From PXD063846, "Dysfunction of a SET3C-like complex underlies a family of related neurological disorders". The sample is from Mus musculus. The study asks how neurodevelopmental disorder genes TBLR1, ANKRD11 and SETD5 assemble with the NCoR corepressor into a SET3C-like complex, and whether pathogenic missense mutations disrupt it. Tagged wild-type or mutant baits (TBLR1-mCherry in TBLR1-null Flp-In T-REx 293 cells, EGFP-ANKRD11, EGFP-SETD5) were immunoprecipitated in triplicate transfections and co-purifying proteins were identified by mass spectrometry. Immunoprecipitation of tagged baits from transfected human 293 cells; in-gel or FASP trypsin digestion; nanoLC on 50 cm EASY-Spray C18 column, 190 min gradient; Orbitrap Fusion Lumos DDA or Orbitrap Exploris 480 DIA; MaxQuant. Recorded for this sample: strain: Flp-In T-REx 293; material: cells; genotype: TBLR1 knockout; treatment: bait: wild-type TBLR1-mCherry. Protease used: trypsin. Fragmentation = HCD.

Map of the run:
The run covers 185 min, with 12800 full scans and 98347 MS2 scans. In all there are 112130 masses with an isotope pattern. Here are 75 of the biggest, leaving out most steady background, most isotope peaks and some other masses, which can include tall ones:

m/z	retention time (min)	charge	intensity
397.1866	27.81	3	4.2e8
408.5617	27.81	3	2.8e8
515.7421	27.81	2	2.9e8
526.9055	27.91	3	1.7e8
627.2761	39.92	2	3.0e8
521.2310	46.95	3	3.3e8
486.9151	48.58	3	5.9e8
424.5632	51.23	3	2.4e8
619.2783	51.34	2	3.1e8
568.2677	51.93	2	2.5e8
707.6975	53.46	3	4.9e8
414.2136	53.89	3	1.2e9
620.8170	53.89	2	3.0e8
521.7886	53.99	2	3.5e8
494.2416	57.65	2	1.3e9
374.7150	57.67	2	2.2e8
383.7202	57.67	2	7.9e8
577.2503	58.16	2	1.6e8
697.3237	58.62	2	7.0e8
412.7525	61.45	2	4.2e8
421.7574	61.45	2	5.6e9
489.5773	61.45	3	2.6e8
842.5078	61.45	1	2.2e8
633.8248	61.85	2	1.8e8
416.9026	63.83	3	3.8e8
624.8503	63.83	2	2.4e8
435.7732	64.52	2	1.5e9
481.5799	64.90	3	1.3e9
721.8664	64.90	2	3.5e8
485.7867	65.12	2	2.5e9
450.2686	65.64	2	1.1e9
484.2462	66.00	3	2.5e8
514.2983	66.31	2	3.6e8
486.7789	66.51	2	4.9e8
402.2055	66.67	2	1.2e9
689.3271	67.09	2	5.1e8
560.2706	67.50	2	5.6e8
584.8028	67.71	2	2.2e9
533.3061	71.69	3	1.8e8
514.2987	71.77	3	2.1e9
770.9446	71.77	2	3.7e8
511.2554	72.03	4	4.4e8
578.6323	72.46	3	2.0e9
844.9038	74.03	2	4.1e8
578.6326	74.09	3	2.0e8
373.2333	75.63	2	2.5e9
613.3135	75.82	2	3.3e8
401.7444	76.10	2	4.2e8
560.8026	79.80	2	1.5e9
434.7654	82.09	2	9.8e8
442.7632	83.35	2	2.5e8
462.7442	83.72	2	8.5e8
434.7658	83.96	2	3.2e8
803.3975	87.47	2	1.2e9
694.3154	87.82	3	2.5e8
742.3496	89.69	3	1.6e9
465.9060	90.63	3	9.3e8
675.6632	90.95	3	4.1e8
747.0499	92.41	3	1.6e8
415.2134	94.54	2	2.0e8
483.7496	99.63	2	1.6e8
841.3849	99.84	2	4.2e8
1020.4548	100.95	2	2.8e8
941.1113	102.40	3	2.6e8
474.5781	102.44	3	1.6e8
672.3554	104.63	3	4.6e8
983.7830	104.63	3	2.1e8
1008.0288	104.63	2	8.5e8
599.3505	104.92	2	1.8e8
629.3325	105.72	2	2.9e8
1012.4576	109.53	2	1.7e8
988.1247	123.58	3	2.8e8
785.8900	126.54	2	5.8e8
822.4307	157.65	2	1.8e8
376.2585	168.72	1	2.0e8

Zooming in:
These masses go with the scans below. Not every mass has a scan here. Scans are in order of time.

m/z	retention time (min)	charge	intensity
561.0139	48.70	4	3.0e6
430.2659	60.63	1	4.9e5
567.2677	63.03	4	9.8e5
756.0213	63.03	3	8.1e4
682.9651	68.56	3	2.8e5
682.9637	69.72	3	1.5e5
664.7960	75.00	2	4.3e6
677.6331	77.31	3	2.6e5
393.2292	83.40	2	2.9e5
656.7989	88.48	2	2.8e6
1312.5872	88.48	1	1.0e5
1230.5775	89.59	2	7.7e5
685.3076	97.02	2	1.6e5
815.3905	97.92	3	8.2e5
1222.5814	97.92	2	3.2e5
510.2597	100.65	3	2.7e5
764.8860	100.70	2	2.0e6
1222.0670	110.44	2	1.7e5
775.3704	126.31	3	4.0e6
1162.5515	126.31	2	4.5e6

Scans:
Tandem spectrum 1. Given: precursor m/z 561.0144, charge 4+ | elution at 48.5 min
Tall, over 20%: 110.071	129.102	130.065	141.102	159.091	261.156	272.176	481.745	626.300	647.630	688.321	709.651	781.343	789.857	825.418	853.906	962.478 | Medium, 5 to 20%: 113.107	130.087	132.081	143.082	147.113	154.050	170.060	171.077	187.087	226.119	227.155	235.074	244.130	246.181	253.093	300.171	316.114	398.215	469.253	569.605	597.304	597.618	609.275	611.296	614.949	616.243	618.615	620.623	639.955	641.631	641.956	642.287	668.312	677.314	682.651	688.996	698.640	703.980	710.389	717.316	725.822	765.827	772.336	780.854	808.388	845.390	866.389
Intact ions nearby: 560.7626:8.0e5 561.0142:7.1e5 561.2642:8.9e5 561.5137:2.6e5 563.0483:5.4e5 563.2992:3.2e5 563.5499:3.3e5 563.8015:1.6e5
Call: IWSM[Oxidation]KQDNC[Carbamidomethyl]VHDLQAHNK selected as M+1, secure
Fragment matches: {"110.071": "immonium H", "129.102": "y1-18", "130.087": "y1-17", "147.113": "y1", "159.091": "immonium W", "235.074": "int. SM[Oxidation]", "244.130": "y2-17", "253.093": "int. HD", "261.156": "y2", "272.176": "a2", "300.171": "b2", "398.215": "y3", "469.253": "y4", "481.745": "y8^2+", "569.605": "y14^3+", "597.304": "y5", "611.296": "y10^2+", "614.949": "b15^3+", "618.615": "y15^3+", "647.630": "y16^3+", "668.312": "y11^2+", "698.640": "b17^3+", "709.651": "y17^3+", "710.389": "y6", "717.316": "y12-17^2+", "725.822": "y12^2+", "765.827": "b12^2+", "780.854": "y13-18^2+", "781.343": "y13-17^2+", "789.857": "y13^2+", "808.388": "y7-17", "825.418": "y7", "845.390": "y14-17^2+", "853.906": "y14^2+", "962.478": "y8"}

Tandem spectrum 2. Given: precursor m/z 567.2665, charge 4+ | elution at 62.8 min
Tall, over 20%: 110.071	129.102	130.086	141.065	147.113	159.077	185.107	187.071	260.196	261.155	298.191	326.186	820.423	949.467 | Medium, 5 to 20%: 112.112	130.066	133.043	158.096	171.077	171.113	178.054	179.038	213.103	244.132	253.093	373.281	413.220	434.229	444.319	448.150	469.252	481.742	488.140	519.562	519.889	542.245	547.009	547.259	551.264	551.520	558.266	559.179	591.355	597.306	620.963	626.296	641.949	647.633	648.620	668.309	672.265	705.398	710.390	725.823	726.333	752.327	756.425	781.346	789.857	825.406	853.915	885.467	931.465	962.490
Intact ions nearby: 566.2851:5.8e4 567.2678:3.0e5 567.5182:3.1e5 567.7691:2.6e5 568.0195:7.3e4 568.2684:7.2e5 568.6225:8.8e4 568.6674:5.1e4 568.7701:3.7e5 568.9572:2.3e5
Call: [Delta:H(2)C(2)]-IWSM[Oxidation]KQDNC[Carbamidomethyl]VHDLQAHNK, probable
Fragment matches: {"110.071": "immonium H", "112.112": "a1", "129.102": "y1-18", "130.086": "y1-17", "133.043": "immonium C(cam)", "147.113": "y1", "244.132": "y2-17", "253.093": "int. HD", "261.155": "y2", "298.191": "a2", "326.186": "b2", "413.220": "b3", "469.252": "y4", "481.742": "y8^2+", "519.562": "b12^3+", "542.245": "b4-18", "551.264": "p-64^4+", "551.520": "p-64^4+ 13C", "597.306": "y5", "647.633": "y16^3+", "668.309": "y11^2+", "710.390": "y6", "725.823": "y12^2+", "781.346": "y13-17^2+", "789.857": "y13^2+", "825.406": "y7", "853.915": "y14^2+", "962.490": "y8"}

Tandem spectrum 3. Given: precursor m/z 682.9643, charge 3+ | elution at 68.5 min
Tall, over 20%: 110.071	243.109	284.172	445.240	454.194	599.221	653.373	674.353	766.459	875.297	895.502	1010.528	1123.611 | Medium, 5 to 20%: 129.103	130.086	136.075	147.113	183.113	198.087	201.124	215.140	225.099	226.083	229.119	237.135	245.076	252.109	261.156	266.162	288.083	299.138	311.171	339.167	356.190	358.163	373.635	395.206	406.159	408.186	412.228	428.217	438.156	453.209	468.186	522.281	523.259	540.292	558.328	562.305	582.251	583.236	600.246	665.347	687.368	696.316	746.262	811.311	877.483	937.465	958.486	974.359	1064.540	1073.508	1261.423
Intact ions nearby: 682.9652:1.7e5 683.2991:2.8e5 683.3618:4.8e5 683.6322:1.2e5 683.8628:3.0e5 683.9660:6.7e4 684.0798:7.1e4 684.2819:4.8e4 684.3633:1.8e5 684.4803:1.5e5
Call: NHTDMM[Oxidation]EVDGDVEIPSNK, probable; NHTDM[Oxidation]MEVDGDVEIPSNK, outside chance
Same sequence; the site is what is uncertain.
Fragment matches for the leading candidate: {"110.071": "immonium H", "129.103": "y1-18", "130.086": "y1-17", "147.113": "y1", "226.083": "b4-17^2+", "252.109": "b2", "261.156": "y2", "288.083": "int. DGD", "299.138": "int. PSN", "373.635": "b6^2+", "428.217": "y4-17", "438.156": "b7^2+", "445.240": "y4", "468.186": "b4", "558.328": "y5", "599.221": "b5", "687.368": "y6", "746.262": "b6", "811.311": "b7-64", "875.297": "b7", "958.486": "y9", "974.359": "b8", "1073.508": "y10"}

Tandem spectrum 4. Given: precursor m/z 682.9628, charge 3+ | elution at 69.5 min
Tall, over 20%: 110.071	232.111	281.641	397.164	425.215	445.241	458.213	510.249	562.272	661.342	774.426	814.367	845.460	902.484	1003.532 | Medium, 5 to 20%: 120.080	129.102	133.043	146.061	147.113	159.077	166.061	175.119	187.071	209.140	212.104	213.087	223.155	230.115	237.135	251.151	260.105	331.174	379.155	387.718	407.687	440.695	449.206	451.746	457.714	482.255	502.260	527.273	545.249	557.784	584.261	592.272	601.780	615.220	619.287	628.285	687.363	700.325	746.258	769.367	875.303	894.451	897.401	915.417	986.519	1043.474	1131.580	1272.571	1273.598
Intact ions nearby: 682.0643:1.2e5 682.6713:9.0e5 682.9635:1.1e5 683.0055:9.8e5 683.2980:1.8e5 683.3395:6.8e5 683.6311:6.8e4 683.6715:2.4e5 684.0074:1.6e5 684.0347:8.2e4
Same precursor as scan 3. A modification may sit on another residue here, which would move the fragments between the two sites. The peaks in common include that scan's b6, b7, y1, y4 and y6.
Call: NHTDM[Oxidation]MEVDGDVEIPSNK, favoured
Fragment matches: {"110.071": "immonium H", "129.102": "y1-18", "147.113": "y1", "445.241": "y4", "615.220": "b5", "687.363": "y6", "746.258": "b6", "875.303": "b7"}

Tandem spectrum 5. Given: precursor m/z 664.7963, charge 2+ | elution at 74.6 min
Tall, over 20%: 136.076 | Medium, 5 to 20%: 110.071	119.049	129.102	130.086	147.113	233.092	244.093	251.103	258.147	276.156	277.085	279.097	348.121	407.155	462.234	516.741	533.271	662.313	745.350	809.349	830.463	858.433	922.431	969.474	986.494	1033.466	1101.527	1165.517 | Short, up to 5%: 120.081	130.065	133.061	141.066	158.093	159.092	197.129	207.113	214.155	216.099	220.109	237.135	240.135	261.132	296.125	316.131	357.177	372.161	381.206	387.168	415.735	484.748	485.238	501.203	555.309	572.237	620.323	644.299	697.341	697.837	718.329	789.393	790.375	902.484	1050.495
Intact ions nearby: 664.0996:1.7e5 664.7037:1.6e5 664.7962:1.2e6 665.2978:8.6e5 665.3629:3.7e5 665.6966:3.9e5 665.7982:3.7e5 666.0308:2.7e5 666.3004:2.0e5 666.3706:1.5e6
Call: YDQLM[Oxidation]EAWEK, secure
Fragment matches: {"129.102": "y1-18", "130.086": "y1-17", "136.076": "immonium Y", "147.113": "y1", "159.092": "immonium W", "216.099": "int. DQ-28", "244.093": "int. DQ", "251.103": "a2", "258.147": "y2-18", "276.156": "y2", "277.085": "int. M[Oxidation]E", "279.097": "b2", "316.131": "int. WE", "348.121": "int. M[Oxidation]EA", "357.177": "int. DQL", "387.168": "int. EAW", "407.155": "b3", "462.234": "y3", "516.741": "y8-18^2+", "533.271": "y4", "644.299": "y5-18", "662.313": "y5", "745.350": "y6-64", "809.349": "y6", "858.433": "y7-64", "922.431": "y7", "986.494": "y8-64", "1033.466": "y8-17", "1050.495": "y8", "1101.527": "y9-64", "1165.517": "y9"}

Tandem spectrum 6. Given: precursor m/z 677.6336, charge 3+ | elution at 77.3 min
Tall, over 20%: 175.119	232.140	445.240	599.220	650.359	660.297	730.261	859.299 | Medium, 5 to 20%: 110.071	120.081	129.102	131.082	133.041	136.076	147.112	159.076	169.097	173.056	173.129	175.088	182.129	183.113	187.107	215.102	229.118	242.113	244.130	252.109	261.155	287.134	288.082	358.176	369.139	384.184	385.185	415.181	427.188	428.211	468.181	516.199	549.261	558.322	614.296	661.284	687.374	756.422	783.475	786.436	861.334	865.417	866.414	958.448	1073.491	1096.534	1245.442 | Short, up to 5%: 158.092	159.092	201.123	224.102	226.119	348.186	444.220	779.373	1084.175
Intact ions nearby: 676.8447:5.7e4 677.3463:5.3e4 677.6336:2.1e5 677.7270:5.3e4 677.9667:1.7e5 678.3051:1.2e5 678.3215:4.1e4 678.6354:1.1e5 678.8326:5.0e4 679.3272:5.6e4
Against scan 3, the neutral mass is about 15.99 Da lighter. The peaks in common include scan 3's b4, b5, y1, y2, y4, y5, y6 and y10. Moved by the same mass: that scan's b6 to 730.261, b7 to 859.299.
Call: NHTDMMEVDGDVEIPSNK, secure
Fragment matches: {"110.071": "immonium H", "129.102": "y1-18", "131.082": "y2^2+", "147.112": "y1", "173.056": "int. DG", "187.107": "int. VD-28", "201.123": "int. EV-28", "215.102": "int. VD", "229.118": "int. EV", "244.130": "y2-17", "252.109": "b2", "261.155": "y2", "288.082": "int. DGD", "348.186": "y3", "428.211": "y4-17", "445.240": "y4", "468.181": "b4", "558.322": "y5", "599.220": "b5", "687.374": "y6", "730.261": "b6", "786.436": "y7", "859.299": "b7", "1073.491": "y10", "1245.442": "b11"}

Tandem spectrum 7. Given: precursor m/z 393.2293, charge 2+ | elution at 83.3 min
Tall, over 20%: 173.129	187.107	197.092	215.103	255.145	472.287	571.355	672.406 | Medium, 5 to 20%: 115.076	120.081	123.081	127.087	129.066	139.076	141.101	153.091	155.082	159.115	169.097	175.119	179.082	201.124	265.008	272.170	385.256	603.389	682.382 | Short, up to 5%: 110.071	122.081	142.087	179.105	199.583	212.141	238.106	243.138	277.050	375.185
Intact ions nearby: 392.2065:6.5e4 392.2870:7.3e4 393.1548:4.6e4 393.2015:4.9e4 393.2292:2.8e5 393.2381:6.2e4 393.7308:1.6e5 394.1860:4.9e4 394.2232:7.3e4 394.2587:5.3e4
Call: VDVSPLR, probable
Fragment matches: {"175.119": "y1", "187.107": "a2", "197.092": "b2-18", "215.103": "b2", "385.256": "y3", "472.287": "y4", "571.355": "y5"}

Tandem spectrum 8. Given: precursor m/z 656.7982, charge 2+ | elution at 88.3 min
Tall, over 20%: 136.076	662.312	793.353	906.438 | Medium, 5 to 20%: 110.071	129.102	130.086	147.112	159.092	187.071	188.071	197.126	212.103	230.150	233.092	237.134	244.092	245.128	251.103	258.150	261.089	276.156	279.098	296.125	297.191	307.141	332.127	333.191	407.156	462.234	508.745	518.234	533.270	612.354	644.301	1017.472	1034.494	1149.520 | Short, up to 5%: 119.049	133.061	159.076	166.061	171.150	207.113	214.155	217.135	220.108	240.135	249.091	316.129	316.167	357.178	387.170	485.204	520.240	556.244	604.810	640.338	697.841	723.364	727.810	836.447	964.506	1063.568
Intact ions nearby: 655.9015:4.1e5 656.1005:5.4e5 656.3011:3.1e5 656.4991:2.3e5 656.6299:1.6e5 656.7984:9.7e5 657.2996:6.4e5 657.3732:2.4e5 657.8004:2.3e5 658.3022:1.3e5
Relative to scan 5, this peptide measures about 16.00 Da lighter. The peaks in common include that scan's b2, b3, y1, y2, y3, y4 and y5. Shifted by that mass: that scan's y6 to 793.353, y7 to 906.438, y8 to 1034.494, y9 to 1149.520.
Call: YDQLMEAWEK, secure
Fragment matches: {"129.102": "y1-18", "130.086": "y1-17", "136.076": "immonium Y", "147.112": "y1", "159.092": "immonium W", "244.092": "int. DQ", "251.103": "a2", "261.089": "b2-18", "276.156": "y2", "279.098": "b2", "316.129": "int. WE", "332.127": "int. MEA", "357.178": "int. DQL", "407.156": "b3", "462.234": "y3", "508.745": "y8-18^2+", "520.240": "b4", "533.270": "y4", "644.301": "y5-18", "662.312": "y5", "793.353": "y6", "906.438": "y7", "1017.472": "y8-17", "1034.494": "y8", "1149.520": "y9"}

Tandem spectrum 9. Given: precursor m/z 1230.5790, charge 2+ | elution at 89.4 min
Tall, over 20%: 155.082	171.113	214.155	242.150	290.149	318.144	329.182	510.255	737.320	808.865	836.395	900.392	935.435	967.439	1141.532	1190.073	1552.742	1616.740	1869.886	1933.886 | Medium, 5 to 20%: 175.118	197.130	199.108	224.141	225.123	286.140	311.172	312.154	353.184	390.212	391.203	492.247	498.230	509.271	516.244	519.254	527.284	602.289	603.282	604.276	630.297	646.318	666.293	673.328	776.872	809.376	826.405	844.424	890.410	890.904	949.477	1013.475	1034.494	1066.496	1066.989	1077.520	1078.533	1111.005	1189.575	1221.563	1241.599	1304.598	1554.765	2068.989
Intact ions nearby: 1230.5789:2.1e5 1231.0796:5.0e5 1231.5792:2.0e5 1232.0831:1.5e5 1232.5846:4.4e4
Call: QLSPTPGYPSQYQLYAM[Oxidation]ENTR, secure
Fragment matches: {"155.082": "int. PG", "171.113": "int. PT-28", "175.118": "y1", "199.108": "int. PT", "214.155": "a2", "224.141": "b2-18", "225.123": "b2-17", "242.150": "b2", "286.140": "int. SPT", "311.172": "b3-18", "312.154": "b3-17", "318.144": "int. PGY", "329.182": "b3", "353.184": "int. PTPG", "390.212": "y3", "509.271": "b5-18", "510.255": "b5-17", "516.244": "int. PTPGY", "519.254": "y4", "527.284": "b5", "602.289": "y5-64", "604.276": "int. PSQYQ", "666.293": "y5", "673.328": "y6-64", "737.320": "y6", "776.872": "y13-64^2+", "808.865": "y13^2+", "826.405": "b8-18", "836.395": "y7-64", "844.424": "b8", "890.410": "y14^2+", "890.904": "y14^2+ 13C", "900.392": "y7", "949.477": "y8-64", "967.439": "y16^2+", "1013.475": "y8", "1034.494": "y18-64^2+", "1066.496": "y18^2+", "1066.989": "y18^2+ 13C", "1141.532": "y9", "1221.563": "p-18^2+", "1304.598": "y10", "1552.742": "y13-64", "1616.740": "y13", "1869.886": "y16-64", "1933.886": "y16"}

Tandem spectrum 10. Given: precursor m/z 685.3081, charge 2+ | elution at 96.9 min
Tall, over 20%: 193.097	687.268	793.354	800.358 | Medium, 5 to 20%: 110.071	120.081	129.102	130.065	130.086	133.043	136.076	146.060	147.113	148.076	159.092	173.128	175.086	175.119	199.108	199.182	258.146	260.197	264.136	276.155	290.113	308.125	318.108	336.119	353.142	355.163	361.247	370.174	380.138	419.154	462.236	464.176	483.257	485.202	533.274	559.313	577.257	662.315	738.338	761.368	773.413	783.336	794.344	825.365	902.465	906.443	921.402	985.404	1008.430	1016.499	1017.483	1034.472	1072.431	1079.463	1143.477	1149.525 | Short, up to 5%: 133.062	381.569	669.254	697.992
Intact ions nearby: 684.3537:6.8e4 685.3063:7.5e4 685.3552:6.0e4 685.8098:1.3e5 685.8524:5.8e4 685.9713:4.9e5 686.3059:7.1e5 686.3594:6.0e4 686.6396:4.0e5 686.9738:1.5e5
Against scan 8, this peptide measures about 57.02 Da heavier. Recurring here: scan 8's y1, y2, y3, y4, y5, y6, y7 and y9. Moved by the same mass: scan 8's b2 to 336.119, b3 to 464.176, b4 to 577.257.
Call: [Carbamidomethyl]-YDQLMEAWEK, probable
Fragment matches: {"129.102": "y1-18", "130.086": "y1-17", "136.076": "immonium Y", "147.113": "y1", "159.092": "immonium W", "193.097": "a1", "258.146": "y2-18", "276.155": "y2", "308.125": "a2", "318.108": "b2-18", "336.119": "b2", "462.236": "y3", "464.176": "b3", "533.274": "y4", "577.257": "b4", "662.315": "y5", "793.354": "y6", "906.443": "y7", "1016.499": "y8-18", "1017.483": "y8-17", "1149.525": "y9"}

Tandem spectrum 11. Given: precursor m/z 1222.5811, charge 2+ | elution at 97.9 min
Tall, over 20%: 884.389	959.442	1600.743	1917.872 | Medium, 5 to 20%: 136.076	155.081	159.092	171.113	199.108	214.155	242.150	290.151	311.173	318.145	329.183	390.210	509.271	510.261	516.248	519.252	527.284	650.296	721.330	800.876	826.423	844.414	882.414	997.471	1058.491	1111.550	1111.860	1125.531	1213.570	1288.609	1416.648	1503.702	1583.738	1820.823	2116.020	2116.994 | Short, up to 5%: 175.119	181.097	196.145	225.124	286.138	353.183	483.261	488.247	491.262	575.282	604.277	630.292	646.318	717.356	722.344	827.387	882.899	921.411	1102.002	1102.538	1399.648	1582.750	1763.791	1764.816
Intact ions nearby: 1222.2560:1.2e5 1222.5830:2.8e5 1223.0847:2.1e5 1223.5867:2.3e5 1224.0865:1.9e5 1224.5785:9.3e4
Relative to scan 9, the neutral mass is about 16.00 Da lighter. The peaks in common include that scan's b2, b3, b5, b8, y1, y3 and y4. Shifted by that mass: that scan's y5 to 650.296, y6 to 721.330, y7 to 884.389, y8 to 997.471, y9 to 1125.531.
Call: QLSPTPGYPSQYQLYAMENTR, secure
Fragment matches: {"136.076": "immonium Y", "155.081": "int. PG", "171.113": "int. PT-28", "175.119": "y1", "181.097": "int. PT-18", "199.108": "int. PT", "214.155": "a2", "225.124": "b2-17", "242.150": "b2", "286.138": "int. SPT", "311.173": "b3-18", "318.145": "int. PGY", "329.183": "b3", "353.183": "int. PTPG", "390.210": "y3", "509.271": "b5-18", "510.261": "b5-17", "516.248": "int. PTPGY", "519.252": "y4", "527.284": "b5", "630.292": "int. PGYPSQ", "650.296": "y5", "717.356": "int. PSQYQL", "721.330": "y6", "800.876": "y13^2+", "826.423": "b8-18", "827.387": "b8-17", "844.414": "b8", "882.414": "y14^2+", "884.389": "y7", "959.442": "y16^2+", "997.471": "y8", "1058.491": "y18^2+", "1102.002": "y19^2+", "1125.531": "y9", "1213.570": "p-18^2+", "1288.609": "y10", "1399.648": "y11-17", "1416.648": "y11", "1503.702": "y12", "1582.750": "y13-18", "1583.738": "y13-17", "1600.743": "y13", "1763.791": "y14", "1820.823": "y15", "1917.872": "y16", "2116.020": "y18"}

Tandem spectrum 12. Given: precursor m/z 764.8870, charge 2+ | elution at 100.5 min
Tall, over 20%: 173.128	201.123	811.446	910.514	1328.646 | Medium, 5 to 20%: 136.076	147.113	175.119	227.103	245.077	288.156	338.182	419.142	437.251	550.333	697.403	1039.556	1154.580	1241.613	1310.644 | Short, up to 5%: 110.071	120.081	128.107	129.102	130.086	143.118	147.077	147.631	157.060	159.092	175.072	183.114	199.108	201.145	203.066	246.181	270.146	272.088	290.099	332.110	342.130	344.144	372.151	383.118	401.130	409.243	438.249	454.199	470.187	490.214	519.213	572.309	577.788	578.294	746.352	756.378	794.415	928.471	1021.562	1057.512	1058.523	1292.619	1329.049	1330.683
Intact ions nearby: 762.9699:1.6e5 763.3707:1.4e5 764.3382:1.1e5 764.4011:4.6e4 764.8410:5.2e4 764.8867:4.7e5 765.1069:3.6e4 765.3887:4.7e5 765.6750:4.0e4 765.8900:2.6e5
Call: SISSDEVNFLVYR, secure
Fragment matches: {"120.081": "immonium F", "136.076": "immonium Y", "147.077": "int. SS-28", "157.060": "int. SS-18", "173.128": "a2", "175.072": "int. SS", "175.119": "y1", "183.114": "b2-18", "201.123": "b2", "203.066": "int. SD", "245.077": "int. DE", "270.146": "b3-18", "272.088": "int. SSD-18", "288.156": "b3", "290.099": "int. SSD", "332.110": "int. SDE", "338.182": "y2", "344.144": "int. DEV", "419.142": "int. SSDE", "437.251": "y3", "490.214": "b5", "550.333": "y4", "697.403": "y5", "756.378": "p-17^2+", "794.415": "y6-17", "811.446": "y6", "910.514": "y7", "1039.556": "y8", "1154.580": "y9", "1241.613": "y10", "1310.644": "y11-18", "1328.646": "y11"}

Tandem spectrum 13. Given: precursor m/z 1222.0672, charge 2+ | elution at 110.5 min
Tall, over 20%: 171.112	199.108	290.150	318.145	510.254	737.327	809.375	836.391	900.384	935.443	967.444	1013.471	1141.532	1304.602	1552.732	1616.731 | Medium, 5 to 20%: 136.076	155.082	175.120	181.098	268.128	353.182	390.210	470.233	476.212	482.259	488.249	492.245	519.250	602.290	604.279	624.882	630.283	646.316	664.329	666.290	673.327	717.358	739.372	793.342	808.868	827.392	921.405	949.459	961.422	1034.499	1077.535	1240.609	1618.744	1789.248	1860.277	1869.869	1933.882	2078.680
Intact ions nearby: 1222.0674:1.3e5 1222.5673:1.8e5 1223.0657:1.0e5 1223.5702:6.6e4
Compared with scan 9, this peptide measures about 17.02 Da lighter. Recurring here: that scan's y7, y8, y9, y10, y13, y13^2+, y16 and y16^2+. Shifted by that mass: that scan's b5 to 510.254, b8 to 827.392.
Call: [Gln->pyro-Glu]-QLSPTPGYPSQYQLYAM[Oxidation]ENTR, secure
Fragment matches: {"136.076": "immonium Y", "155.082": "int. PG", "171.112": "int. PT-28", "175.120": "y1", "181.098": "int. PT-18", "199.108": "int. PT", "318.145": "int. PGY", "353.182": "int. PTPG", "390.210": "y3", "476.212": "int. YPSQ", "482.259": "a5", "492.245": "b5-18", "510.254": "b5", "519.250": "y4", "602.290": "y5-64", "646.316": "b7-18", "664.329": "b7", "666.290": "y5", "673.327": "y6-64", "717.358": "int. PSQYQL", "737.327": "y6", "808.868": "y13^2+", "809.375": "b8-18", "827.392": "b8", "836.391": "y7-64", "900.384": "y7", "935.443": "y16-64^2+", "967.444": "y16^2+", "1013.471": "y8", "1077.535": "y9-64", "1141.532": "y9", "1304.602": "y10", "1552.732": "y13-64", "1616.731": "y13", "1869.869": "y16-64", "1933.882": "y16"}

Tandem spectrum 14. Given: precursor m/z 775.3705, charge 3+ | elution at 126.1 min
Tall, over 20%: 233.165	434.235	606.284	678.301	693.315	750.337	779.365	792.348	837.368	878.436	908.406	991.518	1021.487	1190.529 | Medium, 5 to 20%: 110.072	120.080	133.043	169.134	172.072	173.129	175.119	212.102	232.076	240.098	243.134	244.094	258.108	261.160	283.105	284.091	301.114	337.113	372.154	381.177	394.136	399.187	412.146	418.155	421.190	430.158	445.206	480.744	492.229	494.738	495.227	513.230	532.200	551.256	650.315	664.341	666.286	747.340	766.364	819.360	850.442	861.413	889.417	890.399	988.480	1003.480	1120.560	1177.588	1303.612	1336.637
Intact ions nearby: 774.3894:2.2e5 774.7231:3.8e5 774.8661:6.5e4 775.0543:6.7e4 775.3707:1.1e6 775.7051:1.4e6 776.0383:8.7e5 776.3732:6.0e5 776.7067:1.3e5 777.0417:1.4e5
Call: FIC[Carbamidomethyl]AWNPVSDLLASGSGDSTAR, secure
Fragment matches: {"120.080": "immonium F", "133.043": "immonium C(cam)", "175.119": "y1", "212.102": "int. NP", "232.076": "int. C[Carbamidomethyl]A", "233.165": "a2", "261.160": "b2", "399.187": "int. PVSD", "418.155": "int. C[Carbamidomethyl]AW", "421.190": "b3", "434.235": "y4", "492.229": "b4", "532.200": "int. C[Carbamidomethyl]AWN", "606.284": "y6", "650.315": "a5", "678.301": "b5", "693.315": "y7", "750.337": "y8", "792.348": "b6", "819.360": "y9-18", "837.368": "y9", "890.399": "y10-18", "908.406": "y10", "988.480": "b8", "1003.480": "y11-18", "1021.487": "y11", "1190.529": "b10", "1303.612": "b11", "1336.637": "y14"}

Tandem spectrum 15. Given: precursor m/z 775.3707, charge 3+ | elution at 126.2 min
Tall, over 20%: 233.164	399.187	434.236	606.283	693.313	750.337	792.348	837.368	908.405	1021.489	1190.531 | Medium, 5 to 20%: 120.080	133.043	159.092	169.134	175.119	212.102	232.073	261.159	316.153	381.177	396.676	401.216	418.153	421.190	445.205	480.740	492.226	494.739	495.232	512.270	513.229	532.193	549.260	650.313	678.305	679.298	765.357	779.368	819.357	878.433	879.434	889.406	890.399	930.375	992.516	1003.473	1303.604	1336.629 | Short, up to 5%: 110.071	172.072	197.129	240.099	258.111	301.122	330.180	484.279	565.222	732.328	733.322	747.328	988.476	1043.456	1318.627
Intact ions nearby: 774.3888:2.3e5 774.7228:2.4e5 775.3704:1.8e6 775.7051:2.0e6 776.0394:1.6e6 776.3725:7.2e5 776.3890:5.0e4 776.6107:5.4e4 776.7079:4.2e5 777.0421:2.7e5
The same precursor as scan 14 and at about the same time. Recurring here: scan 14's y4, y6, y7, y8, y9, y10, y11 and y14.
Call: FIC[Carbamidomethyl]AWNPVSDLLASGSGDSTAR, secure
Fragment matches: {"120.080": "immonium F", "133.043": "immonium C(cam)", "159.092": "immonium W", "169.134": "int. PV-28", "175.119": "y1", "197.129": "int. PV", "212.102": "int. NP", "232.073": "int. C[Carbamidomethyl]A", "233.164": "a2", "261.159": "b2", "330.180": "y3-17", "399.187": "int. PVSD", "418.153": "int. C[Carbamidomethyl]AW", "421.190": "b3", "434.236": "y4", "492.226": "b4", "512.270": "int. PVSDL", "532.193": "int. C[Carbamidomethyl]AWN", "549.260": "y5", "606.283": "y6", "650.313": "a5", "678.305": "b5", "693.313": "y7", "732.328": "y8-18", "750.337": "y8", "792.348": "b6", "819.357": "y9-18", "837.368": "y9", "889.406": "b7", "890.399": "y10-18", "908.405": "y10", "988.476": "b8", "1003.473": "y11-18", "1021.489": "y11", "1190.531": "b10", "1303.604": "b11", "1318.627": "y14-18", "1336.629": "y14"}

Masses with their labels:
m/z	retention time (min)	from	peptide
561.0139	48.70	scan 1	IWSM[Oxidation]KQDNC[Carbamidomethyl]VHDLQAHNK selected as M+1
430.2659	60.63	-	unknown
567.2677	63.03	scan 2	[Delta:H(2)C(2)]-IWSM[Oxidation]KQDNC[Carbamidomethyl]VHDLQAHNK
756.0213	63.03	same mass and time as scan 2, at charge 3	[Delta:H(2)C(2)]-IWSM[Oxidation]KQDNC[Carbamidomethyl]VHDLQAHNK
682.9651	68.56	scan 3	NHTDMM[Oxidation]EVDGDVEIPSNK (site uncertain)
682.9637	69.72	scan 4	NHTDM[Oxidation]MEVDGDVEIPSNK (uncertain)
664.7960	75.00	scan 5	YDQLM[Oxidation]EAWEK
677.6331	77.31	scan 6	NHTDMMEVDGDVEIPSNK
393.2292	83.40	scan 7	VDVSPLR
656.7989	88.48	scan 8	YDQLMEAWEK
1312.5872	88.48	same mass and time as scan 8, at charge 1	YDQLMEAWEK
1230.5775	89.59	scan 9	QLSPTPGYPSQYQLYAM[Oxidation]ENTR
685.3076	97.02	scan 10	[Carbamidomethyl]-YDQLMEAWEK
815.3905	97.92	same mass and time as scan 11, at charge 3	QLSPTPGYPSQYQLYAMENTR
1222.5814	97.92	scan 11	QLSPTPGYPSQYQLYAMENTR
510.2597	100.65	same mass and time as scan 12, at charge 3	SISSDEVNFLVYR
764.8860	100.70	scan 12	SISSDEVNFLVYR
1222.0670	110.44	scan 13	[Gln->pyro-Glu]-QLSPTPGYPSQYQLYAM[Oxidation]ENTR
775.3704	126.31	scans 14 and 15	FIC[Carbamidomethyl]AWNPVSDLLASGSGDSTAR
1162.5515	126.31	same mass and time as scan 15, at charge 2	FIC[Carbamidomethyl]AWNPVSDLLASGSGDSTAR